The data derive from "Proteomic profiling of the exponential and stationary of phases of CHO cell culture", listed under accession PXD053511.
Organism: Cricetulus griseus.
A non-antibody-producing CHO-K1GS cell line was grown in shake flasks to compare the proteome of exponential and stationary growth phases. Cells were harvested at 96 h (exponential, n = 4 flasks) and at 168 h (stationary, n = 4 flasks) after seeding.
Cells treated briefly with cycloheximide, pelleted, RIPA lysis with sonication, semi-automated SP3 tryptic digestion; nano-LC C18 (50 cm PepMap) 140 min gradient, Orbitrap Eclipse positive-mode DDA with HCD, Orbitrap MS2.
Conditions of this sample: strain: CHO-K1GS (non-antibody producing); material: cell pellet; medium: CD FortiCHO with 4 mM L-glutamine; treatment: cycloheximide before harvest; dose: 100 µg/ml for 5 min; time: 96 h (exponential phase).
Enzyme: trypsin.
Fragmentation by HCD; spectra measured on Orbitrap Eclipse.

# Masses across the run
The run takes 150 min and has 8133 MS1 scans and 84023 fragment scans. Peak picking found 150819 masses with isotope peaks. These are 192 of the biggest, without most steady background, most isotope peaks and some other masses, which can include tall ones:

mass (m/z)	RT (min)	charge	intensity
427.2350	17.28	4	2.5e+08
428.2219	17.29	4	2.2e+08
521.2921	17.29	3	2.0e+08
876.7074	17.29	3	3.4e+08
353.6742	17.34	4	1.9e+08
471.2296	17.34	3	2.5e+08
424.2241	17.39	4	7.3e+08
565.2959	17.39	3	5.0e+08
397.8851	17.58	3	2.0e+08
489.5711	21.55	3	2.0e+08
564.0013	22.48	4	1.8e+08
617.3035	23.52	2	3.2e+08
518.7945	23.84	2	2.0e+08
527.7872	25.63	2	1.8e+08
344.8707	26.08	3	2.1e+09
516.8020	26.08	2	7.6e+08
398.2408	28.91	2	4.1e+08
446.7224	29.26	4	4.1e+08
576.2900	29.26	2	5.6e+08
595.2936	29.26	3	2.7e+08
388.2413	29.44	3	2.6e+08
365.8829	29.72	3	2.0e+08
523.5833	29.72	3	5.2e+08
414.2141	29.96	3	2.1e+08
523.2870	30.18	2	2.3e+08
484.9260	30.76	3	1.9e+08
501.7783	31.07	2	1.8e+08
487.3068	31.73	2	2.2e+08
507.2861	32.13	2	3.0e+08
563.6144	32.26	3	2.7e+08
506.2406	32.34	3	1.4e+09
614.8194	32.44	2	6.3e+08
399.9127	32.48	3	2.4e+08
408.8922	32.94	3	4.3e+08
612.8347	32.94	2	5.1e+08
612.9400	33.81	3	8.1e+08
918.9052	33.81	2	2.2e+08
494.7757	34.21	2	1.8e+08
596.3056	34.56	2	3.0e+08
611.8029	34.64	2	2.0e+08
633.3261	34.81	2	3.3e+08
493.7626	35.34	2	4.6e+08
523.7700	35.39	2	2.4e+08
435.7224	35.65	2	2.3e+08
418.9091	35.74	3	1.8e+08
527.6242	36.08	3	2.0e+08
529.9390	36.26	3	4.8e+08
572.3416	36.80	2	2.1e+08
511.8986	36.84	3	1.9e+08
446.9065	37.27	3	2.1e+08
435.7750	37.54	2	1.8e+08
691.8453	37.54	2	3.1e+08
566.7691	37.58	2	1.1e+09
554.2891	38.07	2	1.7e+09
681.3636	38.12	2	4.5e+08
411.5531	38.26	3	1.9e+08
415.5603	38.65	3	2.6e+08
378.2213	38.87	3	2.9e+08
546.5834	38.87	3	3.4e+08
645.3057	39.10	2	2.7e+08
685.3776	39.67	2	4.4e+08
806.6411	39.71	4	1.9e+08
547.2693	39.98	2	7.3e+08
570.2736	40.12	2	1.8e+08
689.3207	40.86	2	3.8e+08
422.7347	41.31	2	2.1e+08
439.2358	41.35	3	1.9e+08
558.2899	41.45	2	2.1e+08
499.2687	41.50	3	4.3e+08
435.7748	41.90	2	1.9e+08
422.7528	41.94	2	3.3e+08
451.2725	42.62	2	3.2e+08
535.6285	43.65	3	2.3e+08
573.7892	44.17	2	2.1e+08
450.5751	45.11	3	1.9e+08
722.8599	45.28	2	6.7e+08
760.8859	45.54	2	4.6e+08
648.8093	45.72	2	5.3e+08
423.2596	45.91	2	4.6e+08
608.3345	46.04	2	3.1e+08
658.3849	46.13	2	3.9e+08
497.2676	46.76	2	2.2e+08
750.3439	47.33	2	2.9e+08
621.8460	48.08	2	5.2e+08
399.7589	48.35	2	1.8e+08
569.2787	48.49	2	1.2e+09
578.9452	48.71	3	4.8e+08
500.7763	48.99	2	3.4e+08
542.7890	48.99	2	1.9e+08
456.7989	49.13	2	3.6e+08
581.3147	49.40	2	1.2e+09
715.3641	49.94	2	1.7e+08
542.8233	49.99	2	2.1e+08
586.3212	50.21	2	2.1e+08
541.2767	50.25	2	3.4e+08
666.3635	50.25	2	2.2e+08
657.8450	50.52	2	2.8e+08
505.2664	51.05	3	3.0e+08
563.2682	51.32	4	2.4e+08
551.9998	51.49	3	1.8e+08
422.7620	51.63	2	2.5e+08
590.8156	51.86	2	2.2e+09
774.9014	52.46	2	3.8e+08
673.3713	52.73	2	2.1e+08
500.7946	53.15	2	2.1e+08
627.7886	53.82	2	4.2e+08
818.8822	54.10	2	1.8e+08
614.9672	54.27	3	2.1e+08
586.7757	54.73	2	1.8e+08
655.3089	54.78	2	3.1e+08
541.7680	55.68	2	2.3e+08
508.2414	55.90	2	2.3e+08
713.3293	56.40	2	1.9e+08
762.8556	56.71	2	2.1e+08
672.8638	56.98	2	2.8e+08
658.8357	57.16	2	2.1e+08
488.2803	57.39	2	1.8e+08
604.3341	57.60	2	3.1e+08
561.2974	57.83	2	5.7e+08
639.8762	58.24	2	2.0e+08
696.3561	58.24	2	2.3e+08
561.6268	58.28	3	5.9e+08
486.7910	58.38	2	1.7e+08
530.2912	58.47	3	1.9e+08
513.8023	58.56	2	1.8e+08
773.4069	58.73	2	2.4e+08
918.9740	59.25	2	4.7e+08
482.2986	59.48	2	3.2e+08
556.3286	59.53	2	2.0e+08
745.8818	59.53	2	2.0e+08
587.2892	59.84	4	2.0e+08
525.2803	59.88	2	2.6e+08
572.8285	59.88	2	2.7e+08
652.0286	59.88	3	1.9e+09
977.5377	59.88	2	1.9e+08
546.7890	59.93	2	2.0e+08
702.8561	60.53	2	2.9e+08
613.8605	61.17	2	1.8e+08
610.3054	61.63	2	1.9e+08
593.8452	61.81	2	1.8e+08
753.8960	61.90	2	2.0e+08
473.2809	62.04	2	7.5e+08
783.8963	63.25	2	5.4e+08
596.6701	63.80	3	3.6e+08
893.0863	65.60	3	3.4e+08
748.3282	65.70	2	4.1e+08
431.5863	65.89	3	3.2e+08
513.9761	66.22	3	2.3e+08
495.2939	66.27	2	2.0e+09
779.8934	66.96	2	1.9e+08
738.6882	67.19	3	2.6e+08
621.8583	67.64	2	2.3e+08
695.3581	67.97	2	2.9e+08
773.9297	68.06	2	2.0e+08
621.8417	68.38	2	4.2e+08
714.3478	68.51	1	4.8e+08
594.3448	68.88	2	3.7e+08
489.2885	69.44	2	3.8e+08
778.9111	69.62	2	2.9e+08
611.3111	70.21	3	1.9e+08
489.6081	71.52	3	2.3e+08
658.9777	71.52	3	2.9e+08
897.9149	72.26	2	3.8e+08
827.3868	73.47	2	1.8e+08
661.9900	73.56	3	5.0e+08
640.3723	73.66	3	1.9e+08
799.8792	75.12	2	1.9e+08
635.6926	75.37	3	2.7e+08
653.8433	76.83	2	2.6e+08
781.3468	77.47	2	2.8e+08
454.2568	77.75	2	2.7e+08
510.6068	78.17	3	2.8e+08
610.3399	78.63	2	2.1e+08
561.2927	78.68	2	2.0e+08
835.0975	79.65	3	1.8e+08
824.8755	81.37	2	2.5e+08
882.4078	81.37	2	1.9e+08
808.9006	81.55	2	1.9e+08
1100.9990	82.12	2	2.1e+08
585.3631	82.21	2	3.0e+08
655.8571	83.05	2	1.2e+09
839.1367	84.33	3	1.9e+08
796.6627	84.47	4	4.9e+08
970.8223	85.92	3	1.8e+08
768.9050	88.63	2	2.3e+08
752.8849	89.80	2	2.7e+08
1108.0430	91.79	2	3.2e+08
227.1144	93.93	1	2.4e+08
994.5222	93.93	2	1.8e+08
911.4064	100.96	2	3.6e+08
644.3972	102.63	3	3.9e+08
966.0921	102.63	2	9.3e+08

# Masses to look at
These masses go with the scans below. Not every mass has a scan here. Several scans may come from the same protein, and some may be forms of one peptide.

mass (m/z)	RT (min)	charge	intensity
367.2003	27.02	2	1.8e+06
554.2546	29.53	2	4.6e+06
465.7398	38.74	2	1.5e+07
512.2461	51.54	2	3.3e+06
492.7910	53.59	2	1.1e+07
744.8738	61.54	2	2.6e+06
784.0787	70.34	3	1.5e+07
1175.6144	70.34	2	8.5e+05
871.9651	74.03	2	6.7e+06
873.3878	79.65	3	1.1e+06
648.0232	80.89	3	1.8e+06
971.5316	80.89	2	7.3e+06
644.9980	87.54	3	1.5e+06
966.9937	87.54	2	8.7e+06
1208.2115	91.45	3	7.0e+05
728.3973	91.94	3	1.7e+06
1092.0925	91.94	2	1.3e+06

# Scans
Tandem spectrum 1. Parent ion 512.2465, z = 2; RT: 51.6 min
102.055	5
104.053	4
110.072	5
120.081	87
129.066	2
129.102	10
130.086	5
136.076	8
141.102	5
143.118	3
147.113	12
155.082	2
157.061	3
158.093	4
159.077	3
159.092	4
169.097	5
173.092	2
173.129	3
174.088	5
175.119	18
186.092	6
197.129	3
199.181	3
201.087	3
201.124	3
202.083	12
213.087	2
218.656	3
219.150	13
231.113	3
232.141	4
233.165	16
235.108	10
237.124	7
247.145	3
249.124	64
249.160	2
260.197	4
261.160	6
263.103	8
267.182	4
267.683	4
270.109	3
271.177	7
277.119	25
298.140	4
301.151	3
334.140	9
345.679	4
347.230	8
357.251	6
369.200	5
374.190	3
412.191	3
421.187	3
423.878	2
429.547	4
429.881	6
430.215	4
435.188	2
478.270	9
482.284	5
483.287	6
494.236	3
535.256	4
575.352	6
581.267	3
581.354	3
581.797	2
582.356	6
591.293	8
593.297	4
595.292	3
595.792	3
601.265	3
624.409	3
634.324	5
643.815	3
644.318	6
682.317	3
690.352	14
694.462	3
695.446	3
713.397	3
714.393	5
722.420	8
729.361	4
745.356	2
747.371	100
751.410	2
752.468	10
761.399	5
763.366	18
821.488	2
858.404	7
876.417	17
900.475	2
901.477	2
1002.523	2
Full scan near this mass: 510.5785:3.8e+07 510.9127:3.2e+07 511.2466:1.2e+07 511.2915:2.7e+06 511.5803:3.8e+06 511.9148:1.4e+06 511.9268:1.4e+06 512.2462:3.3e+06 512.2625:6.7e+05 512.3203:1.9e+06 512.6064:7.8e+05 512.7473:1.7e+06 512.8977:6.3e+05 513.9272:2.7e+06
Fragment assignments: 147.113 = y1 +K, 260.197 = y2 +L, 347.230 = y3 +S, 478.270 = y4 +M, 593.297 = y5 +D, 690.352 = y6 +P, 345.679 = y6^2, 747.371 = y7 +G, 374.190 = y7^2, 876.417 = y8 +E, 277.119 = b2 +FE, 334.140 = b3 +G, 129.102 = y1-H2O, 130.086 = y1-NH3, 729.361 = y7-H2O, 858.404 = y8-H2O, 249.124 = a2, 155.082 = GP internal, 173.129 = SL-CO internal, 201.124 = SL internal, 213.087 = PD internal, 270.109 = GPD internal, 102.055 = E immonium, 104.053 = M immonium, 120.081 = F immonium
Putative peptide: FEGPDMSLK
Confidence: high
Other candidates: none close
Likely co-fragmented peptide: SNVFTVVTR [z=2] - 175.119 = y1, 202.083 = b2, 301.151 = b3, 575.352 = y5, 722.420 = y6, 821.488 = y7

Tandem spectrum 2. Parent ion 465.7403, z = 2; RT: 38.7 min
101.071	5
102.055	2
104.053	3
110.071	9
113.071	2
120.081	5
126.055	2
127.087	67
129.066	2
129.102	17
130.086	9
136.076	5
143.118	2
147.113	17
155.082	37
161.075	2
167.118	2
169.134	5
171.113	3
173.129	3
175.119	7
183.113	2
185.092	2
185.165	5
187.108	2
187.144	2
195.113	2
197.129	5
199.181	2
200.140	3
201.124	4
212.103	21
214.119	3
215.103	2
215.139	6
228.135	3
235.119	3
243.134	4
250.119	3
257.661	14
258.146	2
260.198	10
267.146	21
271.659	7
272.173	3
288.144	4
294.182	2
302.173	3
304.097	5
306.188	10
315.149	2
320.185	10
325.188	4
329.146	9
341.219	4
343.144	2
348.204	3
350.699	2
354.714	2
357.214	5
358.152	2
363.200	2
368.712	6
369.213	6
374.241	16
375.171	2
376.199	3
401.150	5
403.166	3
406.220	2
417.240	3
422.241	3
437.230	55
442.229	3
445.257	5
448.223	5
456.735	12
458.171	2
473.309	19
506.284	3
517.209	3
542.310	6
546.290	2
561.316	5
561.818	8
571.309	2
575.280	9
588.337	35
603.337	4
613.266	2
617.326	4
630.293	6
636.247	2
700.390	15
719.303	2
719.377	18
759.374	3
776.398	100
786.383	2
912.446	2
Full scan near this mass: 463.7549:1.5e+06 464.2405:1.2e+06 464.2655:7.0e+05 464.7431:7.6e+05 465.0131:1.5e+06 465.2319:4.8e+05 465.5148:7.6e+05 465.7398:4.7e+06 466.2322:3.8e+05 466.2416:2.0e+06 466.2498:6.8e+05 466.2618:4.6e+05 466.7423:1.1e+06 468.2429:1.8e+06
Fragment assignments: 147.113 = y1 +K, 260.198 = y2 +L, 374.241 = y3 +N, 473.309 = y4 +V, 588.337 = y5 +D, 719.377 = y6 +M, 776.398 = y7 +G, 437.230 = y8^2 +P, 155.082 = b2 +GP, 212.103 = b3 +G, 343.144 = b4 +M, 458.171 = b5 +D, 129.102 = y1-H2O, 130.086 = y1-NH3, 357.214 = y3-NH3, 571.309 = y5-NH3, 759.374 = y7-NH3, 127.087 = a2, 315.149 = a4, 456.735 = precursor-H2O^2, 187.108 = DV-CO internal, 200.140 = NL-CO internal, 214.119 = VN internal, 215.103 = DV internal, 228.135 = NL internal, 304.097 = GMD internal, 329.146 = DVN internal, 401.150 = PGMD internal, 403.166 = GMDV internal, 442.229 = DVNL internal, 104.053 = M immonium
Putative peptide: GPGMDVNLK
Confidence: high
Other candidates: none close

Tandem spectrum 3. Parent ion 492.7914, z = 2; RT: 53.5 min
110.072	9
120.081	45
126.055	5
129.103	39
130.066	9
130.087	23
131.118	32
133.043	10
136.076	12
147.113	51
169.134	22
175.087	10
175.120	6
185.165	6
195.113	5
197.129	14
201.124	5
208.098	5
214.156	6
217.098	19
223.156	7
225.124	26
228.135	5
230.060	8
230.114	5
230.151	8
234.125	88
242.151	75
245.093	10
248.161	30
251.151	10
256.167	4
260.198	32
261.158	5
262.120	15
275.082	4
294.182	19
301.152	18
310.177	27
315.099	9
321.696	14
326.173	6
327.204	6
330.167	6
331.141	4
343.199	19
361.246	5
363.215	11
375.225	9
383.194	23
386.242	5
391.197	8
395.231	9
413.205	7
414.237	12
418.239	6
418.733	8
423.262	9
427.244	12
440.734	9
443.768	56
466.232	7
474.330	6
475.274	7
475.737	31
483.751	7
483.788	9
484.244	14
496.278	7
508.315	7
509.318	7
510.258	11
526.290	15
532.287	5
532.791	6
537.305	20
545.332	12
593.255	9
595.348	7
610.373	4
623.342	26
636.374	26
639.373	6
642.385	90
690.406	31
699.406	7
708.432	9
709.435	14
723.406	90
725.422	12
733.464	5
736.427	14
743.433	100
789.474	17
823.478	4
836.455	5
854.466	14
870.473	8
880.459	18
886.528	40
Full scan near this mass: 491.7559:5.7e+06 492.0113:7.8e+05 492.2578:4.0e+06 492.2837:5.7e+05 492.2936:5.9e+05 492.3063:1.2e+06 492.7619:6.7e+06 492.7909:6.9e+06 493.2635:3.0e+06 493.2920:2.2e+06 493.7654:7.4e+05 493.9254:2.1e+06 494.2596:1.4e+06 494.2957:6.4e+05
Fragment assignments: 147.113 = y1 +K, 260.198 = y2 +L, 375.225 = y3 +D, 545.332 = y5 +GL, 642.385 = y6 +P, 321.696 = y6^2, 743.433 = y7 +T, 242.151 = b2 +LQ, 343.199 = b3 +T, 129.103 = y1-H2O, 130.087 = y1-NH3, 725.422 = y7-H2O, 363.215 = y7-H2O^2, 854.466 = y8-NH3, 427.244 = y8-H2O^2, 225.124 = b2-NH3, 326.173 = b3-NH3, 214.156 = a2, 483.788 = precursor-H2O^2, 383.194 = PGLD internal, 496.278 = PGLDL internal
Putative peptide: LQTPGLDLK
Confidence: high
Other candidates: none close
Likely co-fragmented peptide: NFSVNLYK [z=2] - 262.120 = b2, 310.177 = y2, 423.262 = y3, 537.305 = y4, 636.374 = y5, 723.406 = y6, 870.473 = y7

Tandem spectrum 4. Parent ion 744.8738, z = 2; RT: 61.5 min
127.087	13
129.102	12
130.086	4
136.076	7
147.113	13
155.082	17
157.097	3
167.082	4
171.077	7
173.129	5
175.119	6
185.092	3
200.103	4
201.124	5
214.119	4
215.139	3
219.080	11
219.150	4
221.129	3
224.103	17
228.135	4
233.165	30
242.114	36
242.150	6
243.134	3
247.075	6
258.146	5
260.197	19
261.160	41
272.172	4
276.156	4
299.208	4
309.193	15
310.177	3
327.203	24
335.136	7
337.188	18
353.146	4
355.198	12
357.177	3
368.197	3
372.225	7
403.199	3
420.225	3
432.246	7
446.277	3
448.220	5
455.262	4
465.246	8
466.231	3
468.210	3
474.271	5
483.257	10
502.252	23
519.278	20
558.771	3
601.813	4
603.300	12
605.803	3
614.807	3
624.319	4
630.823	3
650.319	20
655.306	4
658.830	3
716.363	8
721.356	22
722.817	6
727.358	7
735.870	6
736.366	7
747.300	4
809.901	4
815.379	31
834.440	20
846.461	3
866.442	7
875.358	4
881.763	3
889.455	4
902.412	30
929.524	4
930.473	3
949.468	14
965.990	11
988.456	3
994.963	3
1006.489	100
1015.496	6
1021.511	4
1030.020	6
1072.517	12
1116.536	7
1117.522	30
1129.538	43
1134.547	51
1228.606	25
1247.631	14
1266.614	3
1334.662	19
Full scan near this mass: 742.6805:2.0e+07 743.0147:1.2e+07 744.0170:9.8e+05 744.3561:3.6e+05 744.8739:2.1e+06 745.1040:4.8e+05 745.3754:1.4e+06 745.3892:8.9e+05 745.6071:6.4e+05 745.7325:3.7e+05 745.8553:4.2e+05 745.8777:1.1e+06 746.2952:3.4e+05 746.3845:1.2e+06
Fragment assignments: 147.113 = y1 +K, 260.197 = y2 +I, 432.246 = y4 +GD, 519.278 = y5 +S, 650.319 = y6 +M, 721.356 = y7 +A, 834.440 = y8 +L, 949.468 = y9 +D, 1006.489 = y10 +G, 1134.547 = y11 +Q, 1247.631 = y12 +L, 624.319 = y12^2, 1334.662 = y13 +S, 716.363 = y14^2 +P, 155.082 = b2 +GP, 242.114 = b3 +S, 355.198 = b4 +L, 483.257 = b5 +Q, 655.306 = b7 +GD, 129.102 = y1-H2O, 130.086 = y1-NH3, 502.252 = y5-NH3, 1116.536 = y11-H2O, 1117.522 = y11-NH3, 558.771 = y11-H2O^2, 658.830 = y13-H2O^2, 224.103 = b3-H2O, 337.188 = b4-H2O, 465.246 = b5-H2O, 466.231 = b5-NH3, 127.087 = a2, 214.119 = a3, 327.203 = a4, 455.262 = a5, 735.870 = precursor-H2O^2, 736.366 = precursor-NH3^2, 157.097 = PS-CO internal, 167.082 = PS-H2O internal, 173.129 = SL-CO internal, 185.092 = PS internal, 201.124 = SL internal, 219.080 = MS internal, 242.150 = LQ internal, 357.177 = GDLA internal, 403.199 = LAMS internal
Putative peptide: GPSLQGDLAMSGDIK
Confidence: high
Other candidates: none close

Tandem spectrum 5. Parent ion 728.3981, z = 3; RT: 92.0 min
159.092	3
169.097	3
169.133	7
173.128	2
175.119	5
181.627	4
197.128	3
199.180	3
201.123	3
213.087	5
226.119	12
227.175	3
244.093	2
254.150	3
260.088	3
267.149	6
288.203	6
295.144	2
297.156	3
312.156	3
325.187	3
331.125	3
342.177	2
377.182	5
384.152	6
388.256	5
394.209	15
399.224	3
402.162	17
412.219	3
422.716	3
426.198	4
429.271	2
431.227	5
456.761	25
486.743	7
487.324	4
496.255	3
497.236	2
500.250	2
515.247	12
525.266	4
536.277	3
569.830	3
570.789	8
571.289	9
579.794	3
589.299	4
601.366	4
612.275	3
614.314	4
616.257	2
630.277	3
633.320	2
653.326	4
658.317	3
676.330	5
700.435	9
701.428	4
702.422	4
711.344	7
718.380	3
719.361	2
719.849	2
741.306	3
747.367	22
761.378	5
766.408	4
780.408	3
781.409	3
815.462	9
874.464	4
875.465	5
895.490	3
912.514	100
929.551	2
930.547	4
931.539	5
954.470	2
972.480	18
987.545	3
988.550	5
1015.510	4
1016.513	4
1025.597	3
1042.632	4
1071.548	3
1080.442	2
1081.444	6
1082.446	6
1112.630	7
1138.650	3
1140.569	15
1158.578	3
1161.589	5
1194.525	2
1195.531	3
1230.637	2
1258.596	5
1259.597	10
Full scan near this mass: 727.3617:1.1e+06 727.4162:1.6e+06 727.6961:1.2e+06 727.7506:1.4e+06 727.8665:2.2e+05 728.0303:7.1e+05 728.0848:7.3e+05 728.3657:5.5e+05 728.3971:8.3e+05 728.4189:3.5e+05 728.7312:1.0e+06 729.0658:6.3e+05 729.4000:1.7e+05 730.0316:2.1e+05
Fragment assignments: 388.256 = y3 +QLK, 487.324 = y4 +V, 601.366 = y5 +N, 700.435 = y6 +V, 815.462 = y7 +D, 912.514 = y8 +P, 456.761 = y8^2, 1025.597 = y9 +I, 1112.630 = y10 +S, 169.097 = b2 +AP, 589.299 = b6, 676.330 = b7 +S, 747.367 = b8 +A, 972.480 = b10 +PQ, 1071.548 = b11 +V, 1158.578 = b12 +S, 895.490 = y8-NH3, 571.289 = b6-H2O, 658.317 = b7-H2O, 954.470 = b10-H2O, 1140.569 = b12-H2O, 173.128 = SI-CO internal, 201.123 = SI internal, 213.087 = PD internal, 226.119 = PQ internal, 297.156 = APQ internal, 312.156 = PDV internal, 325.187 = PQV internal, 342.177 = NVQ internal, 412.219 = PQVS internal, 426.198 = PDVN internal, 525.266 = PDVNV internal, 653.326 = PDVNVQ internal
Putative peptide: APSFSVSAPQVSIPDVNVQLK
Confidence: high
Other candidates: none close
Likely co-fragmented peptide: DHVEVC[+57.0215]PDAGIIIQELSER [z=3] - 175.119 = y1, 633.320 = y5, 761.378 = y6, 874.464 = y7, 987.545 = y8, 1080.442 = b10

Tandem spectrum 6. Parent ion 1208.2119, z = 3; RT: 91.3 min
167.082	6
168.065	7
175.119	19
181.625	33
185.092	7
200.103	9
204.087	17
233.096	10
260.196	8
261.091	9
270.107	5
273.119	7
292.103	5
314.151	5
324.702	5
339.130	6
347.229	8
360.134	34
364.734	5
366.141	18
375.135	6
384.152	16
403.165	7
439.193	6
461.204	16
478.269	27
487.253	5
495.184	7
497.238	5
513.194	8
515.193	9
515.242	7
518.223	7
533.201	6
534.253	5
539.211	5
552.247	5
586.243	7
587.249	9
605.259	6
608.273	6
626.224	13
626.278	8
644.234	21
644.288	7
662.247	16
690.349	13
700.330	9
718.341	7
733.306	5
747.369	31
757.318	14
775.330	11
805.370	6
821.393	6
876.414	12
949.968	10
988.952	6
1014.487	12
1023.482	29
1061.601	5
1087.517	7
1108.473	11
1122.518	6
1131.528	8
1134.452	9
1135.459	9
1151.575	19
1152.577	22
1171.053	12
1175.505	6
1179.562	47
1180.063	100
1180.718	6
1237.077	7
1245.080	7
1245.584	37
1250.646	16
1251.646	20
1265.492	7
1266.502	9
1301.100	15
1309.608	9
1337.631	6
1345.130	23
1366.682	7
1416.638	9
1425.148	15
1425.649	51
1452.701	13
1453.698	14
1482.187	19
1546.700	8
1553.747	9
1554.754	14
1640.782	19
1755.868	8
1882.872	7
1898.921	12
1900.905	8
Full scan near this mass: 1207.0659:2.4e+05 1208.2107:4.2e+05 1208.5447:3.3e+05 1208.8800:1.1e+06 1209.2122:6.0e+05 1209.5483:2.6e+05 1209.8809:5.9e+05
Against scan 1, this peptide measures about 2599.14 Da heavier. Recurring here: that scan's y2, y3, y4, y6, y7 and y8.
Fragment assignments: 260.196 = y2 +LK, 347.229 = y3 +S, 478.269 = y4 +M, 690.349 = y6 +PD, 747.369 = y7 +G, 876.414 = y8 +E, 1023.482 = y9 +F, 1151.575 = y10 +K, 1250.646 = y11 +V, 1452.701 = y13 +SD, 1553.747 = y14 +T, 1640.782 = y15 +S, 1087.517 = y20^2, 1179.562 = y22^2 +PS, 1245.080 = y23^2 +M, 261.091 = b2 +ME, 375.135 = b4 +GG, 533.201 = b6 +GT, 662.247 = b7 +E, 775.330 = b8 +I, 1134.452 = b11 +C[+57.0215]AQ, 1265.492 = b12 +M, 718.341 = y13-NH3^2, 1122.518 = y21-NH3^2, 1171.053 = y22-NH3^2, 515.193 = b6-H2O, 644.234 = b7-H2O, 757.318 = b8-H2O, 233.096 = a2, 270.107 = GPD internal, 273.119 = GGGT internal, 360.134 = C[+57.0215]AQ internal, 403.165 = EIC[+57.0215] internal, 461.204 = PSFE internal, 518.223 = PSFEG internal, 605.259 = PSFEGS internal, 1135.459 = b11 13C, 1152.577 = y10 13C, 1180.063 = y22^2 13C, 1251.646 = y11 13C, 1266.502 = b12 13C, 1453.698 = y13 13C, 1554.754 = y14 13C
Putative peptide: MEGGGTEIC[+57.0215]AQMPSFEGSLSTSDVKFEGPDMSLK
Confidence: high
Other candidates: none close

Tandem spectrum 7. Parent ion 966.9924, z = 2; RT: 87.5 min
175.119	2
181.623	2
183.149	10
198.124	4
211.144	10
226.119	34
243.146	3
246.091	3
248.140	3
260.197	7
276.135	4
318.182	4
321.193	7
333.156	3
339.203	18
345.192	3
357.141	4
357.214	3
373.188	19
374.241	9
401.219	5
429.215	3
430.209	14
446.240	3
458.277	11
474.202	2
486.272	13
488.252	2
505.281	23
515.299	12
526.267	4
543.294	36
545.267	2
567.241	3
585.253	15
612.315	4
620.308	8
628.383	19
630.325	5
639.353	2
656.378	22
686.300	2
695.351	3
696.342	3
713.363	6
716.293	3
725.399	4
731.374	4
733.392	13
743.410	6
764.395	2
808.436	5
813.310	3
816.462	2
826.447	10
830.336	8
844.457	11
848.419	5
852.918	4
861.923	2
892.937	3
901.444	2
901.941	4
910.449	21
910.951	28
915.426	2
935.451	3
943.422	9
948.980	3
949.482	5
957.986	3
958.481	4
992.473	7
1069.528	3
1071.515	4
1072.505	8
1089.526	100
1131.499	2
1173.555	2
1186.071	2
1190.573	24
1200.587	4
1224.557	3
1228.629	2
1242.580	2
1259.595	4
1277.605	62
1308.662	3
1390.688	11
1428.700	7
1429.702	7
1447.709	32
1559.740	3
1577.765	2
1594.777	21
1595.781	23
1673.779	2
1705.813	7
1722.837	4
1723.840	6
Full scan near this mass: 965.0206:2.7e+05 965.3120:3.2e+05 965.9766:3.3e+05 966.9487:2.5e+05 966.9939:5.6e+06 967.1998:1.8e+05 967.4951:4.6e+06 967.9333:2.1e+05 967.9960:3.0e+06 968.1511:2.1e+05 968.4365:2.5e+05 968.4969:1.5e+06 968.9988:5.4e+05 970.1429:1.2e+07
Fragment assignments: 260.197 = y2 +IK, 374.241 = y3 +N, 505.281 = y4 +M, 620.308 = y5 +D, 733.392 = y6 +L, 848.419 = y7 +D, 935.451 = y8 +S, 992.473 = y9 +G, 1089.526 = y10 +P, 545.267 = y10^2, 1190.573 = y11 +T, 1277.605 = y12 +S, 1390.688 = y13 +I, 1447.709 = y14 +G, 1594.777 = y15 +F, 1722.837 = y16 +Q, 861.923 = y16^2, 910.449 = y17^2 +P, 211.144 = b2 +LP, 339.203 = b3 +Q, 486.272 = b4 +F, 543.294 = b5 +G, 656.378 = b6 +I, 743.410 = b7 +S, 844.457 = b8 +T, 1200.587 = b12, 1428.700 = b14 +LD, 1559.740 = b15 +M, 1673.779 = b16 +N, 357.214 = y3-NH3, 488.252 = y4-NH3, 1071.515 = y10-H2O, 1072.505 = y10-NH3, 1173.555 = y11-NH3, 1259.595 = y12-H2O, 1429.702 = y14-H2O, 1577.765 = y15-NH3, 1705.813 = y16-NH3, 852.918 = y16-H2O^2, 901.444 = y17-H2O^2, 901.941 = y17-NH3^2, 321.193 = b3-H2O, 526.267 = b5-NH3, 639.353 = b6-NH3, 725.399 = b7-H2O, 826.447 = b8-H2O, 183.149 = a2, 458.277 = a4, 515.299 = a5, 628.383 = a6, 816.462 = a8, 957.986 = precursor-H2O^2, 958.481 = precursor-NH3^2, 198.124 = PQ-CO internal, 226.119 = PQ internal, 246.091 = MN internal, 248.140 = QF-CO internal, 276.135 = QF internal, 318.182 = FGI internal, 333.156 = QFG internal, 357.141 = PGSD internal, 373.188 = PQF internal, 430.209 = PQFG internal, 446.240 = QFGI internal, 474.202 = LDMN internal, 585.253 = PGSDLD internal, 630.325 = PQFGIS internal, 910.951 = y17^2 13C, 1595.781 = y15 13C, 1723.840 = y16 13C
Putative peptide: LPQFGISTPGSDLDMNIK
Confidence: high
Other candidates: none close

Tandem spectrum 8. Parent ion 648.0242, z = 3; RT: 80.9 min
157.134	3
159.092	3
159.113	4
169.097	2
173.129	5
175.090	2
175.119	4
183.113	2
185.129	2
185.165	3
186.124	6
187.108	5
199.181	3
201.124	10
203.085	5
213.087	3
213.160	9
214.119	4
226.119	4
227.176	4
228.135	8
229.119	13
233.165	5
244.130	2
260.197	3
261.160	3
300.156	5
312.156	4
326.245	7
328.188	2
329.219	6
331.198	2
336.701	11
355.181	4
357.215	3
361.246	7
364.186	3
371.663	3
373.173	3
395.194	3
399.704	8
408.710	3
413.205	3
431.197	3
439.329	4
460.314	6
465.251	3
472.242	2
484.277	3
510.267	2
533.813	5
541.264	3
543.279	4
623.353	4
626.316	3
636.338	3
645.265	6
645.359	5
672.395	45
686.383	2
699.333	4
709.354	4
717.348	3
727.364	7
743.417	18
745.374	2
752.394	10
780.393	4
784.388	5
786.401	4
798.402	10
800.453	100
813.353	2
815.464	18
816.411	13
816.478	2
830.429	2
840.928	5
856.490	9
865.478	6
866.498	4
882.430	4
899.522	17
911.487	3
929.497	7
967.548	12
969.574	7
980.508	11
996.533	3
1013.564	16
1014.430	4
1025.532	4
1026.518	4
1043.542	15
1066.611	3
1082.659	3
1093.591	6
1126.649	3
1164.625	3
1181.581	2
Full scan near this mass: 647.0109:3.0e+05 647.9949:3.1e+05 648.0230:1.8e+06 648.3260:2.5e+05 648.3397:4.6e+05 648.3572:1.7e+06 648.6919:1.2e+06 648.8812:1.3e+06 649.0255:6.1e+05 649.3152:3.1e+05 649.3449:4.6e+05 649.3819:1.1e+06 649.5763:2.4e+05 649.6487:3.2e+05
Fragment assignments: 260.197 = y2 +LK, 361.246 = y3 +T, 460.314 = y4 +V, 672.395 = y6 +PD, 336.701 = y6^2, 800.453 = y8 +GA, 899.522 = y9 +V, 1013.564 = y10 +N, 1126.649 = y11 +L, 187.108 = b2 +VS, 244.130 = b3 +G, 357.215 = b4 +I, 472.242 = b5 +D, 543.279 = b6 +A, 745.374 = b8 +TT, 816.411 = b9 +A, 929.497 = b10 +L, 1043.542 = b11 +N, 328.188 = y6-NH3^2, 996.533 = y10-NH3, 169.097 = b2-H2O, 226.119 = b3-H2O, 626.316 = b7-H2O, 727.364 = b8-H2O, 798.402 = b9-H2O, 911.487 = b10-H2O, 1025.532 = b11-H2O, 1026.518 = b11-NH3, 159.113 = a2, 329.219 = a4, 157.134 = AL-CO internal, 173.129 = VT-CO internal, 183.113 = VT-H2O internal, 185.129 = AL internal, 186.124 = NV-CO internal, 201.124 = VT internal, 213.087 = PD internal, 214.119 = NV internal, 228.135 = LN internal, 229.119 = ID internal, 300.156 = IDA internal, 312.156 = PDV internal, 373.173 = SGID internal, 413.205 = PDVT internal
Putative peptide: VSGIDATTALNVGAPDVTLK
Confidence: high
Other candidates: none close

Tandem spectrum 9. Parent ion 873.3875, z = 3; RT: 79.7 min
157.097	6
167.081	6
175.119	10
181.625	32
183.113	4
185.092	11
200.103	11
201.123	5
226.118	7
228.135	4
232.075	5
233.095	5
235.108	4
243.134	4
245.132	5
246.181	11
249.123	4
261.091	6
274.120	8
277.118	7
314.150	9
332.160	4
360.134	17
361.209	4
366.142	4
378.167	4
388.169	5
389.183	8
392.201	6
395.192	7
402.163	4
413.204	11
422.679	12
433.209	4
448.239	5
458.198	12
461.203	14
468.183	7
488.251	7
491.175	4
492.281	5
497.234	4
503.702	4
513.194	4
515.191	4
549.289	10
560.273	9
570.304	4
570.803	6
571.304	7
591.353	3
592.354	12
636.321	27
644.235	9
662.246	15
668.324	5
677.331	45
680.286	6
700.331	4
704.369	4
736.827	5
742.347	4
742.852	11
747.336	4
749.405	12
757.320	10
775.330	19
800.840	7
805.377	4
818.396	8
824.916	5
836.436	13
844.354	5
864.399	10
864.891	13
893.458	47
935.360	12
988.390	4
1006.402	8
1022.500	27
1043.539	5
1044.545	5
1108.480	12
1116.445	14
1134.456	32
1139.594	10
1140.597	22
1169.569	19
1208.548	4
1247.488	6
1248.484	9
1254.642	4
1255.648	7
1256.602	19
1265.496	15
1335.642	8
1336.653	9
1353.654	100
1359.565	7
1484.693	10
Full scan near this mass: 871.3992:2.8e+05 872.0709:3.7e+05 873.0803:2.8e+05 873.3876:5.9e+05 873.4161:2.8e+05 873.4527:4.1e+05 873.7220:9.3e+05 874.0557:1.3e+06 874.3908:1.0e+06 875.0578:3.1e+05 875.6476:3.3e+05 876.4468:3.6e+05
Against scan 6, the neutral mass is about 1004.47 Da lighter. The peaks in common include that scan's b2, b7, b8, b11 and b12. Moved by the same mass, divided by the ion's charge: that scan's y13 to 448.239 (y4 here), y15 to 636.321 (y6 here), y22^2 to 677.331 (y13^2 here), y23^2 to 742.852 (y14^2 here).
Fragment assignments: 246.181 = y2 +VK, 361.209 = y3 +D, 448.239 = y4 +S, 549.289 = y5 +T, 636.321 = y6 +S, 749.405 = y7 +L, 836.436 = y8 +S, 893.458 = y9 +G, 1022.500 = y10 +E, 1169.569 = y11 +F, 1256.602 = y12 +S, 1353.654 = y13 +P, 677.331 = y13^2, 1484.693 = y14 +M, 742.852 = y14^2, 261.091 = b2 +ME, 662.246 = b7, 775.330 = b8 +I, 935.360 = b9 +C[+57.0215], 1006.402 = b10 +A, 1134.456 = b11 +Q, 1265.496 = b12 +M, 1335.642 = y13-H2O, 668.324 = y13-H2O^2, 515.191 = b6-H2O, 644.235 = b7-H2O, 757.320 = b8-H2O, 988.390 = b10-H2O, 1116.445 = b11-H2O, 1247.488 = b12-H2O, 233.095 = a2, 747.336 = a8, 157.097 = PS-CO internal, 167.081 = PS-H2O internal, 183.113 = SL-H2O internal, 185.092 = PS internal, 200.103 = AQ internal, 201.123 = SL internal, 232.075 = C[+57.0215]A internal, 235.108 = SF internal, 243.134 = EI internal, 249.123 = FE-CO internal, 274.120 = IC[+57.0215] internal, 277.118 = FE internal, 314.150 = PSF-H2O internal, 332.160 = PSF internal, 360.134 = C[+57.0215]AQ internal, 461.203 = PSFE internal, 491.175 = C[+57.0215]AQM internal, 1336.653 = y13-H2O 13C
Putative peptide: MEGGGTEIC[+57.0215]AQMPSFEGSLSTSDVK
Confidence: high
Other candidates: none close

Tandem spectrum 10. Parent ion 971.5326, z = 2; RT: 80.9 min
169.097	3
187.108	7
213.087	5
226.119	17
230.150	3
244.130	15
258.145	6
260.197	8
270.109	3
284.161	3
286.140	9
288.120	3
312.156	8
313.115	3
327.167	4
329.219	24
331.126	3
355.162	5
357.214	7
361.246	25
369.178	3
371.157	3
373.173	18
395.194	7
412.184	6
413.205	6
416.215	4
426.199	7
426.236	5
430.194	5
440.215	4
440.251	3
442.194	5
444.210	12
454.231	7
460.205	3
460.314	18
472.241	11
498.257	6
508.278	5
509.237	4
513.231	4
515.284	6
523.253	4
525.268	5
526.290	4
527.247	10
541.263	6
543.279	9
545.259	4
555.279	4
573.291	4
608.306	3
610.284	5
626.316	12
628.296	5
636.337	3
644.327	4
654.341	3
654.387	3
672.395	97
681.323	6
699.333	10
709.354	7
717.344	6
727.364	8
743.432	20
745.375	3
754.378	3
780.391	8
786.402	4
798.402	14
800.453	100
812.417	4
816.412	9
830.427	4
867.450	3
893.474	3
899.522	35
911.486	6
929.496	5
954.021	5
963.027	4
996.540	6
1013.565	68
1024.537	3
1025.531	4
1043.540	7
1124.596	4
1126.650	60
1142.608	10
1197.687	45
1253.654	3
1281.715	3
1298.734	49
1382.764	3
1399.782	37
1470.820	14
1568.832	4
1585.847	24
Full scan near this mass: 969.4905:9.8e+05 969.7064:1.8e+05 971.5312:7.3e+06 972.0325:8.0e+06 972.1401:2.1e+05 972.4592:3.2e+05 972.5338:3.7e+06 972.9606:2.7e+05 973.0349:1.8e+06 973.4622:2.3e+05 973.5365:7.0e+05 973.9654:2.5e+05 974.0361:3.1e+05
The same neutral mass as scan 8, at another charge and at about the same time. Recurring here: that scan's y2, y3, y4, y6, y8, y9, y10 and y11.
Fragment assignments: 260.197 = y2 +LK, 361.246 = y3 +T, 460.314 = y4 +V, 672.395 = y6 +PD, 743.432 = y7 +A, 800.453 = y8 +G, 899.522 = y9 +V, 1013.565 = y10 +N, 1126.650 = y11 +L, 1197.687 = y12 +A, 1298.734 = y13 +T, 1399.782 = y14 +T, 1470.820 = y15 +A, 1585.847 = y16 +D, 187.108 = b2 +VS, 244.130 = b3 +G, 357.214 = b4 +I, 472.241 = b5 +D, 543.279 = b6 +A, 644.327 = b7 +T, 745.375 = b8 +T, 816.412 = b9 +A, 929.496 = b10 +L, 1043.540 = b11 +N, 1142.608 = b12 +V, 654.387 = y6-H2O, 996.540 = y10-NH3, 1281.715 = y13-NH3, 1382.764 = y14-NH3, 1568.832 = y16-NH3, 169.097 = b2-H2O, 226.119 = b3-H2O, 454.231 = b5-H2O, 525.268 = b6-H2O, 626.316 = b7-H2O, 727.364 = b8-H2O, 798.402 = b9-H2O, 911.486 = b10-H2O, 1025.531 = b11-H2O, 1124.596 = b12-H2O, 329.219 = a4, 515.284 = a6, 213.087 = PD internal, 258.145 = SGI internal, 270.109 = DAT-H2O internal, 286.140 = GID internal, 288.120 = DAT internal, 312.156 = PDV internal, 373.173 = SGID internal, 413.205 = PDVT internal, 526.290 = PDVTL internal
Putative peptide: VSGIDATTALNVGAPDVTLK
Confidence: high
Other candidates: none close

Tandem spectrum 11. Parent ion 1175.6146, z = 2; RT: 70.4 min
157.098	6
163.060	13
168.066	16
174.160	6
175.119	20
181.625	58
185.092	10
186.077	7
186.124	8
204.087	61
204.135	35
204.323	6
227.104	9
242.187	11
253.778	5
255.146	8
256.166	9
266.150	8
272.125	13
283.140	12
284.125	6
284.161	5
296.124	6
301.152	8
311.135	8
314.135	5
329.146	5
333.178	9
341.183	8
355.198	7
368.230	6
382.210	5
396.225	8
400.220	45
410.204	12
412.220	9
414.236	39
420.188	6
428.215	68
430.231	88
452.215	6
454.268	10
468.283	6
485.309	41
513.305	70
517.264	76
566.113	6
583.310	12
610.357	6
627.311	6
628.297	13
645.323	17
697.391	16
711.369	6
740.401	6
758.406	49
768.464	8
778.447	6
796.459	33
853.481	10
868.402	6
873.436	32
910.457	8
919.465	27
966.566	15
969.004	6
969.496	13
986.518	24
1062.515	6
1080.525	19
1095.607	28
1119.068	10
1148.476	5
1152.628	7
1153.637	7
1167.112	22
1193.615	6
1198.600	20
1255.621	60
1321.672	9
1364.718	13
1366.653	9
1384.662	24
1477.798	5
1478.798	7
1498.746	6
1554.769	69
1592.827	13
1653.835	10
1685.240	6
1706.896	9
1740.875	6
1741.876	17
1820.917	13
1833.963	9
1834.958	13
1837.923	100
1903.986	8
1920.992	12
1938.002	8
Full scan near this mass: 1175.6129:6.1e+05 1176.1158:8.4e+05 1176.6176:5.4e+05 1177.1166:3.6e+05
Fragment assignments: 204.135 = y2 +GK, 333.178 = y3 +E, 430.231 = y4 +P, 517.264 = y5 +S, 645.323 = y6 +Q, 758.406 = y7 +L, 873.436 = y8 +D, 986.518 = y9 +I, 1198.600 = y11 +PD, 1255.621 = y12 +G, 1384.662 = y13 +E, 1554.769 = y15 +GL, 1653.835 = y16 +V, 1740.875 = y17 +S, 1837.923 = y18 +P, 919.465 = y18^2, 969.004 = y19^2 +V, 1119.068 = y22^2 +KGD, 242.187 = b2 +IK, 414.236 = b4 +GD, 513.305 = b5 +V, 610.357 = b6 +P, 697.391 = b7 +S, 796.459 = b8 +V, 853.481 = b9 +G, 966.566 = b10 +L, 1095.607 = b11 +E, 1152.628 = b12 +G, 1364.718 = b14 +PD, 1477.798 = b15 +I, 1592.827 = b16 +D, 1833.963 = b18 +LQ, 1920.992 = b19 +S, 186.124 = y2-H2O, 412.220 = y4-H2O, 627.311 = y6-H2O, 628.297 = y6-NH3, 740.401 = y7-H2O, 969.496 = y9-NH3, 1366.653 = y13-H2O, 910.457 = y18-H2O^2, 396.225 = b4-H2O, 778.447 = b8-H2O, 1903.986 = b19-NH3, 485.309 = a5, 768.464 = a8, 157.098 = VG internal, 185.092 = PS internal, 227.104 = PE internal, 266.150 = VPS-H2O internal, 272.125 = GDV internal, 284.125 = EGP internal, 284.161 = VPS internal, 296.124 = SPE-H2O internal, 301.152 = KGD internal, 314.135 = SPE internal, 341.183 = PSVG internal, 400.220 = KGDV internal, 454.268 = PSVGL internal, 583.310 = PSVGLE internal, 1153.637 = b12 13C, 1478.798 = b15 13C, 1834.958 = b18 13C
Putative peptide: IKGDVPSVGLEGPDIDLQSPEGK
Confidence: high
Other candidates: none close

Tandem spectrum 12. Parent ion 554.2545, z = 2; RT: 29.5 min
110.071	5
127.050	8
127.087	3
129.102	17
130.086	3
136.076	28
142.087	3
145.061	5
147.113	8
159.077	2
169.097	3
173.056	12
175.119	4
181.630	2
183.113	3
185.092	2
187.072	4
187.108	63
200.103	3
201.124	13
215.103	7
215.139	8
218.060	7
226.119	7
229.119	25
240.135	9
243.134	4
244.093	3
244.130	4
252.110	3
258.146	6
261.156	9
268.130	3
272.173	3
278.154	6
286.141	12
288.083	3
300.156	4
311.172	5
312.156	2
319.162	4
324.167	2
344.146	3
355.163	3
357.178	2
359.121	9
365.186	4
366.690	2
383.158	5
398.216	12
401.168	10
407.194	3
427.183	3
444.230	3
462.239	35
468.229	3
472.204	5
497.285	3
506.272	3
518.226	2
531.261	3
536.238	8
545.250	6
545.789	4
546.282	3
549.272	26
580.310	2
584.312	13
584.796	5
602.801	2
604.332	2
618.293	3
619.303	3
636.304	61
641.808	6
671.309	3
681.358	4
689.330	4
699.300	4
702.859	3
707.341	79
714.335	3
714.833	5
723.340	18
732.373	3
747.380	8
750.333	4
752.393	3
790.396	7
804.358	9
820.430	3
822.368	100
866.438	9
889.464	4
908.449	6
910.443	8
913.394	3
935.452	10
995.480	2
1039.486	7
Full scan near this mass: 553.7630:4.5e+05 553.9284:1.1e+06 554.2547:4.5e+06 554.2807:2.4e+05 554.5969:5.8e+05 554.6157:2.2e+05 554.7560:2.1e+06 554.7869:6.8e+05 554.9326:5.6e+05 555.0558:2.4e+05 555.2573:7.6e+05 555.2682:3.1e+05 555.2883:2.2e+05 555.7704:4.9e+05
Fragment assignments: 147.113 = y1 +K, 278.154 = y2 +M, 365.186 = y3 +S, 462.239 = y4 +P, 549.272 = y5 +S, 636.304 = y6 +S, 707.341 = y7 +A, 822.368 = y8 +D, 935.452 = y9 +L, 468.229 = y9^2, 173.056 = b2 +GD, 286.141 = b3 +L, 401.168 = b4 +D, 472.204 = b5 +A, 129.102 = y1-H2O, 130.086 = y1-NH3, 444.230 = y4-H2O, 531.261 = y5-H2O, 618.293 = y6-H2O, 689.330 = y7-H2O, 804.358 = y8-H2O, 268.130 = b3-H2O, 383.158 = b4-H2O, 145.061 = a2, 258.146 = a3, 545.250 = precursor-H2O^2, 159.077 = AS internal, 185.092 = SP internal, 187.072 = DA internal, 201.124 = DL-CO internal, 229.119 = DL internal, 300.156 = LDA internal, 344.146 = DLD internal
Putative peptide: GDLDASSPSMK
Confidence: high
Other candidates: none close
Likely co-fragmented peptide: LENATATNFK [z=2] - 243.134 = b2, 357.178 = b3, 580.310 = y5, 681.358 = y6, 752.393 = y7, 866.438 = y8, 995.480 = y9

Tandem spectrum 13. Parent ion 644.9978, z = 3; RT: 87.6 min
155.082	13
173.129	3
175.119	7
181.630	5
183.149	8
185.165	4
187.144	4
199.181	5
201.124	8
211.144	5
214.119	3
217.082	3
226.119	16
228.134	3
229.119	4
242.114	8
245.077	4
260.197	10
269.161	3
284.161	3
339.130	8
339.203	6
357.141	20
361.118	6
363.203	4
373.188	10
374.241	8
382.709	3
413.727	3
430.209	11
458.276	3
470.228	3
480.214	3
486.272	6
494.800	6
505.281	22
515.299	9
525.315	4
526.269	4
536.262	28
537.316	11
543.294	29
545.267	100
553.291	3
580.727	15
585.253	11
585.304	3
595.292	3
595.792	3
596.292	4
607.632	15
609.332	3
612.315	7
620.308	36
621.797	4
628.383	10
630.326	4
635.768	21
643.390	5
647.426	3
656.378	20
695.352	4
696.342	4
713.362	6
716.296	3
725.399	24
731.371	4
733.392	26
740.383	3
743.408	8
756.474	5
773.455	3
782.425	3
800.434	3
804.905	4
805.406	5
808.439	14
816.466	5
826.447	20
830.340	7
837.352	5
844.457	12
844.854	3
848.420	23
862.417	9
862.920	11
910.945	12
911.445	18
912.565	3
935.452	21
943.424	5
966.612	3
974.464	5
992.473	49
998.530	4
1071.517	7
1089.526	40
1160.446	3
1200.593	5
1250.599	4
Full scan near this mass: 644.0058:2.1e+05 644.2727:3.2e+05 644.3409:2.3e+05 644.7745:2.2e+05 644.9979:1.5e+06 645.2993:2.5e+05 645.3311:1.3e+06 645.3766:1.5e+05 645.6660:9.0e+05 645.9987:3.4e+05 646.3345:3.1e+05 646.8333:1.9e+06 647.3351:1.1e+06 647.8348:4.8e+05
Same neutral mass as scan 7, at another charge and at about the same time. Recurring here: scan 7's y4, y5, y6, y7, y8, y9, y10 and y10^2.
Fragment assignments: 260.197 = y2 +IK, 374.241 = y3 +N, 505.281 = y4 +M, 620.308 = y5 +D, 733.392 = y6 +L, 848.420 = y7 +D, 935.452 = y8 +S, 992.473 = y9 +G, 1089.526 = y10 +P, 545.267 = y10^2, 595.792 = y11^2 +T, 211.144 = b2 +LP, 339.203 = b3 +Q, 486.272 = b4 +F, 543.294 = b5 +G, 656.378 = b6 +I, 743.408 = b7 +S, 844.457 = b8 +T, 998.530 = b10 +PG, 1200.593 = b12 +SD, 974.464 = y9-H2O, 1071.517 = y10-H2O, 536.262 = y10-H2O^2, 526.269 = b5-NH3, 725.399 = b7-H2O, 826.447 = b8-H2O, 183.149 = a2, 458.276 = a4, 515.299 = a5, 628.383 = a6, 816.466 = a8, 155.082 = PG internal, 173.129 = IS-CO internal, 201.124 = IS internal, 226.119 = PQ internal, 228.134 = NI internal, 229.119 = DL internal, 242.114 = PGS internal, 357.141 = PGSD internal, 361.118 = DMN internal, 373.188 = PQF internal, 430.209 = PQFG internal, 470.228 = PGSDL internal, 585.253 = PGSDLD internal, 630.326 = PQFGIS internal, 596.292 = y11^2 13C
Putative peptide: LPQFGISTPGSDLDMNIK
Confidence: high
Other candidates: none close

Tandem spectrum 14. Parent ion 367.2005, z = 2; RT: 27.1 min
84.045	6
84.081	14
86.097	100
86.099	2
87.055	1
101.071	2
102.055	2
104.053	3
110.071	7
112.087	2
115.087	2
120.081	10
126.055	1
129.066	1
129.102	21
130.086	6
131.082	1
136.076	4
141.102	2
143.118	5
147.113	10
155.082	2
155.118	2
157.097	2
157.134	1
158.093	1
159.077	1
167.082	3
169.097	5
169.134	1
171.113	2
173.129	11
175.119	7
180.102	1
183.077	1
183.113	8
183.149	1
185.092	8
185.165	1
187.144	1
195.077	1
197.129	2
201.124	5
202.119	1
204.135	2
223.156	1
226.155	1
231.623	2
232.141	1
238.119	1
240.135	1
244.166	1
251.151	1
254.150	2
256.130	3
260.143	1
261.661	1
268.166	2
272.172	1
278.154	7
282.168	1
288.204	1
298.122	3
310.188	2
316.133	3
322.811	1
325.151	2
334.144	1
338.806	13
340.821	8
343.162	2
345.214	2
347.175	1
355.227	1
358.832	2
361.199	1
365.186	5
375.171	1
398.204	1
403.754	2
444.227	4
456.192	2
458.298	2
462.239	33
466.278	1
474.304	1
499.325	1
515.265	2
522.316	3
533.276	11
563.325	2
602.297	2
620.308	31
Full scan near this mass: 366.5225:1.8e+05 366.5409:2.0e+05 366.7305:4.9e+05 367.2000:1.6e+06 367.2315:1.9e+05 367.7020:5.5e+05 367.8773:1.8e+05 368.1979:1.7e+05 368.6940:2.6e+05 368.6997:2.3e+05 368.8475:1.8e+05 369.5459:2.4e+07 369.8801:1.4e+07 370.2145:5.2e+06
Fragment assignments: 147.113 = y1 +K, 278.154 = y2 +M, 365.186 = y3 +S, 462.239 = y4 +P, 231.623 = y4^2, 533.276 = y5 +A, 620.308 = y6 +S, 201.124 = b2 +IS, 129.102 = y1-H2O, 130.086 = y1-NH3, 260.143 = y2-H2O, 347.175 = y3-H2O, 444.227 = y4-H2O, 515.265 = y5-H2O, 602.297 = y6-H2O, 183.113 = b2-H2O, 254.150 = b3-H2O, 173.129 = a2, 244.166 = a3, 131.082 = SA-CO internal, 141.102 = AP-CO internal, 157.097 = PS-CO internal, 159.077 = SA internal, 167.082 = PS-H2O internal, 169.097 = AP internal, 185.092 = PS internal, 238.119 = SAP-H2O internal, 256.130 = SAP internal, 298.122 = PSM-H2O internal, 316.133 = PSM internal, 343.162 = SAPS internal, 84.081 = K-NH3 immonium, 86.097 = L/I immonium, 104.053 = M immonium
Putative peptide: ISAPSMK
Confidence: high
Other candidates: none close

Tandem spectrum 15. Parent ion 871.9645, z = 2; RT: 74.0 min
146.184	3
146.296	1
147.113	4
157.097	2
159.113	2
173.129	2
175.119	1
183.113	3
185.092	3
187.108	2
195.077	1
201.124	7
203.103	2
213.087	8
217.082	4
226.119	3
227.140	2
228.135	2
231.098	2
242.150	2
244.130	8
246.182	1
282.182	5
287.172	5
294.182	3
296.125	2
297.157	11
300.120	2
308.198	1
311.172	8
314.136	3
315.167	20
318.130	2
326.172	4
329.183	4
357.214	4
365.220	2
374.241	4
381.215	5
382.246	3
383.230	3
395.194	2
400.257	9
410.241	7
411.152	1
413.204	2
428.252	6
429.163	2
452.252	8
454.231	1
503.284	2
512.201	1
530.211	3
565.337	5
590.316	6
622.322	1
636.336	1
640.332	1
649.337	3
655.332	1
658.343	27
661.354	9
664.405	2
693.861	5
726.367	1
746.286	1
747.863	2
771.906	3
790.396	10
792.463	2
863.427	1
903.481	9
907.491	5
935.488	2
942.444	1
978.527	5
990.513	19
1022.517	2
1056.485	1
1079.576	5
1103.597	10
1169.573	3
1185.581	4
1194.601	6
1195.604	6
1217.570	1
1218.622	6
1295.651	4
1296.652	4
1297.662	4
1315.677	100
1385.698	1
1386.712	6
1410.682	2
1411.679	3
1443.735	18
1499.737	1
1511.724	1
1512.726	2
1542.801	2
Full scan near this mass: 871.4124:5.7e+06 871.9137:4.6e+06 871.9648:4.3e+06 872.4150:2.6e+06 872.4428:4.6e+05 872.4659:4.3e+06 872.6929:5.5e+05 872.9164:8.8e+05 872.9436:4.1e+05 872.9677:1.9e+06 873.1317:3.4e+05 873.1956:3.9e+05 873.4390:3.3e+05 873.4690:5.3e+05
Fragment assignments: 147.113 = y1 +K, 374.241 = y4 +GGI, 503.284 = y5 +E, 590.316 = y6 +S, 661.354 = y7 +A, 790.396 = y8 +E, 903.481 = y9 +L, 990.513 = y10 +S, 1103.597 = y11 +L, 1218.622 = y12 +D, 1315.677 = y13 +P, 658.343 = y13^2, 1386.712 = y14 +A, 693.861 = y14^2, 1443.735 = y15 +G, 1542.801 = y16 +V, 771.906 = y16^2, 201.124 = b2 +IS, 357.214 = b4 +VG, 428.252 = b5 +A, 640.332 = b7 +PD, 1297.662 = y13-H2O, 649.337 = y13-H2O^2, 183.113 = b2-H2O, 282.182 = b3-H2O, 410.241 = b5-H2O, 622.322 = b7-H2O, 173.129 = a2, 400.257 = a5, 157.097 = VG internal, 159.113 = SV-CO internal, 185.092 = PD-CO internal, 187.108 = SV internal, 213.087 = PD internal, 217.082 = SE internal, 226.119 = GAP internal, 228.135 = VGA internal, 244.130 = SVG internal, 315.167 = SVGA internal, 326.172 = PDL internal, 413.204 = PDLS internal, 655.332 = PDLSLE internal
Putative peptide: ISVGAPDLSLEASEGGIK
Confidence: high
Other candidates: none close
Likely co-fragmented peptide: ETTDTDTADQVIASFK [z=2] - 231.098 = b2, 294.182 = y2, 381.215 = y3, 452.252 = y4, 565.337 = y5, 664.405 = y6, 792.463 = y7, 907.491 = y8, 978.527 = y9, 1079.576 = y10, 1194.601 = y11, 1295.651 = y12, 1410.682 = y13, 1511.724 = y14

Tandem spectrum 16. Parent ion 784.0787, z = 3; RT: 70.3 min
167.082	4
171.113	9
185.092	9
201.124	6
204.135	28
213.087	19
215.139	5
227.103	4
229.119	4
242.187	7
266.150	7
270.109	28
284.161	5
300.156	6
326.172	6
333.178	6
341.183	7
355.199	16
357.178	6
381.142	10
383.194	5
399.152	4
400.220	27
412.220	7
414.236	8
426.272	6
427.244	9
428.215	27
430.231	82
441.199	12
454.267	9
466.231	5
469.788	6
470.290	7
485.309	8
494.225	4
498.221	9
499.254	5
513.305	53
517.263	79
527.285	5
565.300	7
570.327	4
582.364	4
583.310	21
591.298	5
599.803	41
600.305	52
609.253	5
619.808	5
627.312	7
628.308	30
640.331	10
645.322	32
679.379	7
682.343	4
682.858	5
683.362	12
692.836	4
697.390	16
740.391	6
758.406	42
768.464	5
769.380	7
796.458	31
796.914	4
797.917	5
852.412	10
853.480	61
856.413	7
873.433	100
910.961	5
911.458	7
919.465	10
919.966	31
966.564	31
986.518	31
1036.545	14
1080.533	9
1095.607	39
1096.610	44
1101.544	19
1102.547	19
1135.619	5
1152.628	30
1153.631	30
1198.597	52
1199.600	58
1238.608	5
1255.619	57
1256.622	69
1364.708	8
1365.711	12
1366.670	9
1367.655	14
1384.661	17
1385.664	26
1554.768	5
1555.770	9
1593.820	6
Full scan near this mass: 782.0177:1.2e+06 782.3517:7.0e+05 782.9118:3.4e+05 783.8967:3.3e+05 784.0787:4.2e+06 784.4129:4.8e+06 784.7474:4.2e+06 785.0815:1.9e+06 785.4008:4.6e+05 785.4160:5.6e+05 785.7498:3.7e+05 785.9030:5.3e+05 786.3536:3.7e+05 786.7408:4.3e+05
The same neutral mass as scan 11, in a different charge state and at about the same time. Shared peaks include that scan's y7, y8, y9, y11, y12, y13, y15 and y18^2.
Fragment assignments: 204.135 = y2 +GK, 333.178 = y3 +E, 430.231 = y4 +P, 517.263 = y5 +S, 645.322 = y6 +Q, 758.406 = y7 +L, 873.433 = y8 +D, 986.518 = y9 +I, 1101.544 = y10 +D, 1198.597 = y11 +P, 599.803 = y11^2, 1255.619 = y12 +G, 628.308 = y12^2, 1384.661 = y13 +E, 692.836 = y13^2, 1554.768 = y15 +GL, 919.465 = y18^2 +PSV, 242.187 = b2 +IK, 414.236 = b4 +GD, 513.305 = b5 +V, 697.390 = b7 +PS, 796.458 = b8 +V, 853.480 = b9 +G, 427.244 = b9^2, 966.564 = b10 +L, 1095.607 = b11 +E, 1152.628 = b12 +G, 1364.708 = b14 +PD, 682.858 = b14^2, 796.914 = b16^2 +ID, 412.220 = y4-H2O, 499.254 = y5-H2O, 627.312 = y6-H2O, 740.391 = y7-H2O, 856.413 = y8-NH3, 428.215 = y8-H2O^2, 769.380 = y15-NH3^2, 679.379 = b7-H2O, 485.309 = a5, 768.464 = a8, 167.082 = PS-H2O internal, 171.113 = GL internal, 185.092 = PS internal, 201.124 = DI-CO internal, 213.087 = PD internal, 227.103 = PE internal, 229.119 = DI internal, 266.150 = VPS-H2O internal, 270.109 = GPD internal, 284.161 = VPS internal, 300.156 = GLE internal, 326.172 = PDI internal, 341.183 = PSVG internal, 357.178 = DLQ internal, 383.194 = GPDI internal, 399.152 = EGPD internal, 400.220 = KGDV internal, 441.199 = PDID internal, 454.267 = PSVGL internal, 583.310 = PSVGLE internal, 682.343 = PDIDLQ internal, 600.305 = y11^2 13C, 1096.610 = b11 13C, 1102.547 = y10 13C, 1153.631 = b12 13C, 1199.600 = y11 13C, 1256.622 = y12 13C, 1365.711 = b14 13C, 1385.664 = y13 13C
Putative peptide: IKGDVPSVGLEGPDIDLQSPEGK
Confidence: high
Other candidates: none close

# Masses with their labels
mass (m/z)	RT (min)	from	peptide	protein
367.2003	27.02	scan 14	ISAPSMK	Ahnak
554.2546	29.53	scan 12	GDLDASSPSMK	Ahnak
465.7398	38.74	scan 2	GPGMDVNLK	Ahnak
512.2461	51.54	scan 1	FEGPDMSLK	Ahnak
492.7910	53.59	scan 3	LQTPGLDLK	Ahnak
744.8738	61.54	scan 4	GPSLQGDLAMSGDIK	Ahnak
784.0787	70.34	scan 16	IKGDVPSVGLEGPDIDLQSPEGK	Ahnak
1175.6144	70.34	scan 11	IKGDVPSVGLEGPDIDLQSPEGK	Ahnak
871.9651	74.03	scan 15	ISVGAPDLSLEASEGGIK	Ahnak
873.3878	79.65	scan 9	MEGGGTEIC[+57.0215]AQMPSFEGSLSTSDVK	Ahnak
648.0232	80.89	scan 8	VSGIDATTALNVGAPDVTLK	Ahnak
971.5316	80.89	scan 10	VSGIDATTALNVGAPDVTLK	Ahnak
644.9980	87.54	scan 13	LPQFGISTPGSDLDMNIK	Ahnak
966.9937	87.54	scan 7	LPQFGISTPGSDLDMNIK	Ahnak
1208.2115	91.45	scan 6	MEGGGTEIC[+57.0215]AQMPSFEGSLSTSDVKFEGPDMSLK	Ahnak
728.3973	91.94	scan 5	APSFSVSAPQVSIPDVNVQLK	Ahnak
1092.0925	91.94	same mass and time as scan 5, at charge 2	APSFSVSAPQVSIPDVNVQLK	Ahnak

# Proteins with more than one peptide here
- Scans 1, 2, 3, 4, 5, 6, 7, 8, 9, 10, 11, 12, 13, 14, 15 and 16: 13 peptides of Neuroblast differentiation-associated protein AHNAK isoform X20 (Ahnak, A0A9J7GVT0). These scans cover residues 4864-4884, 4888-4910, 4921-4961, 4993-5012, 5027-5061, 5065-5082, 5088-5105 and 5115-5123 of its 5551 residues.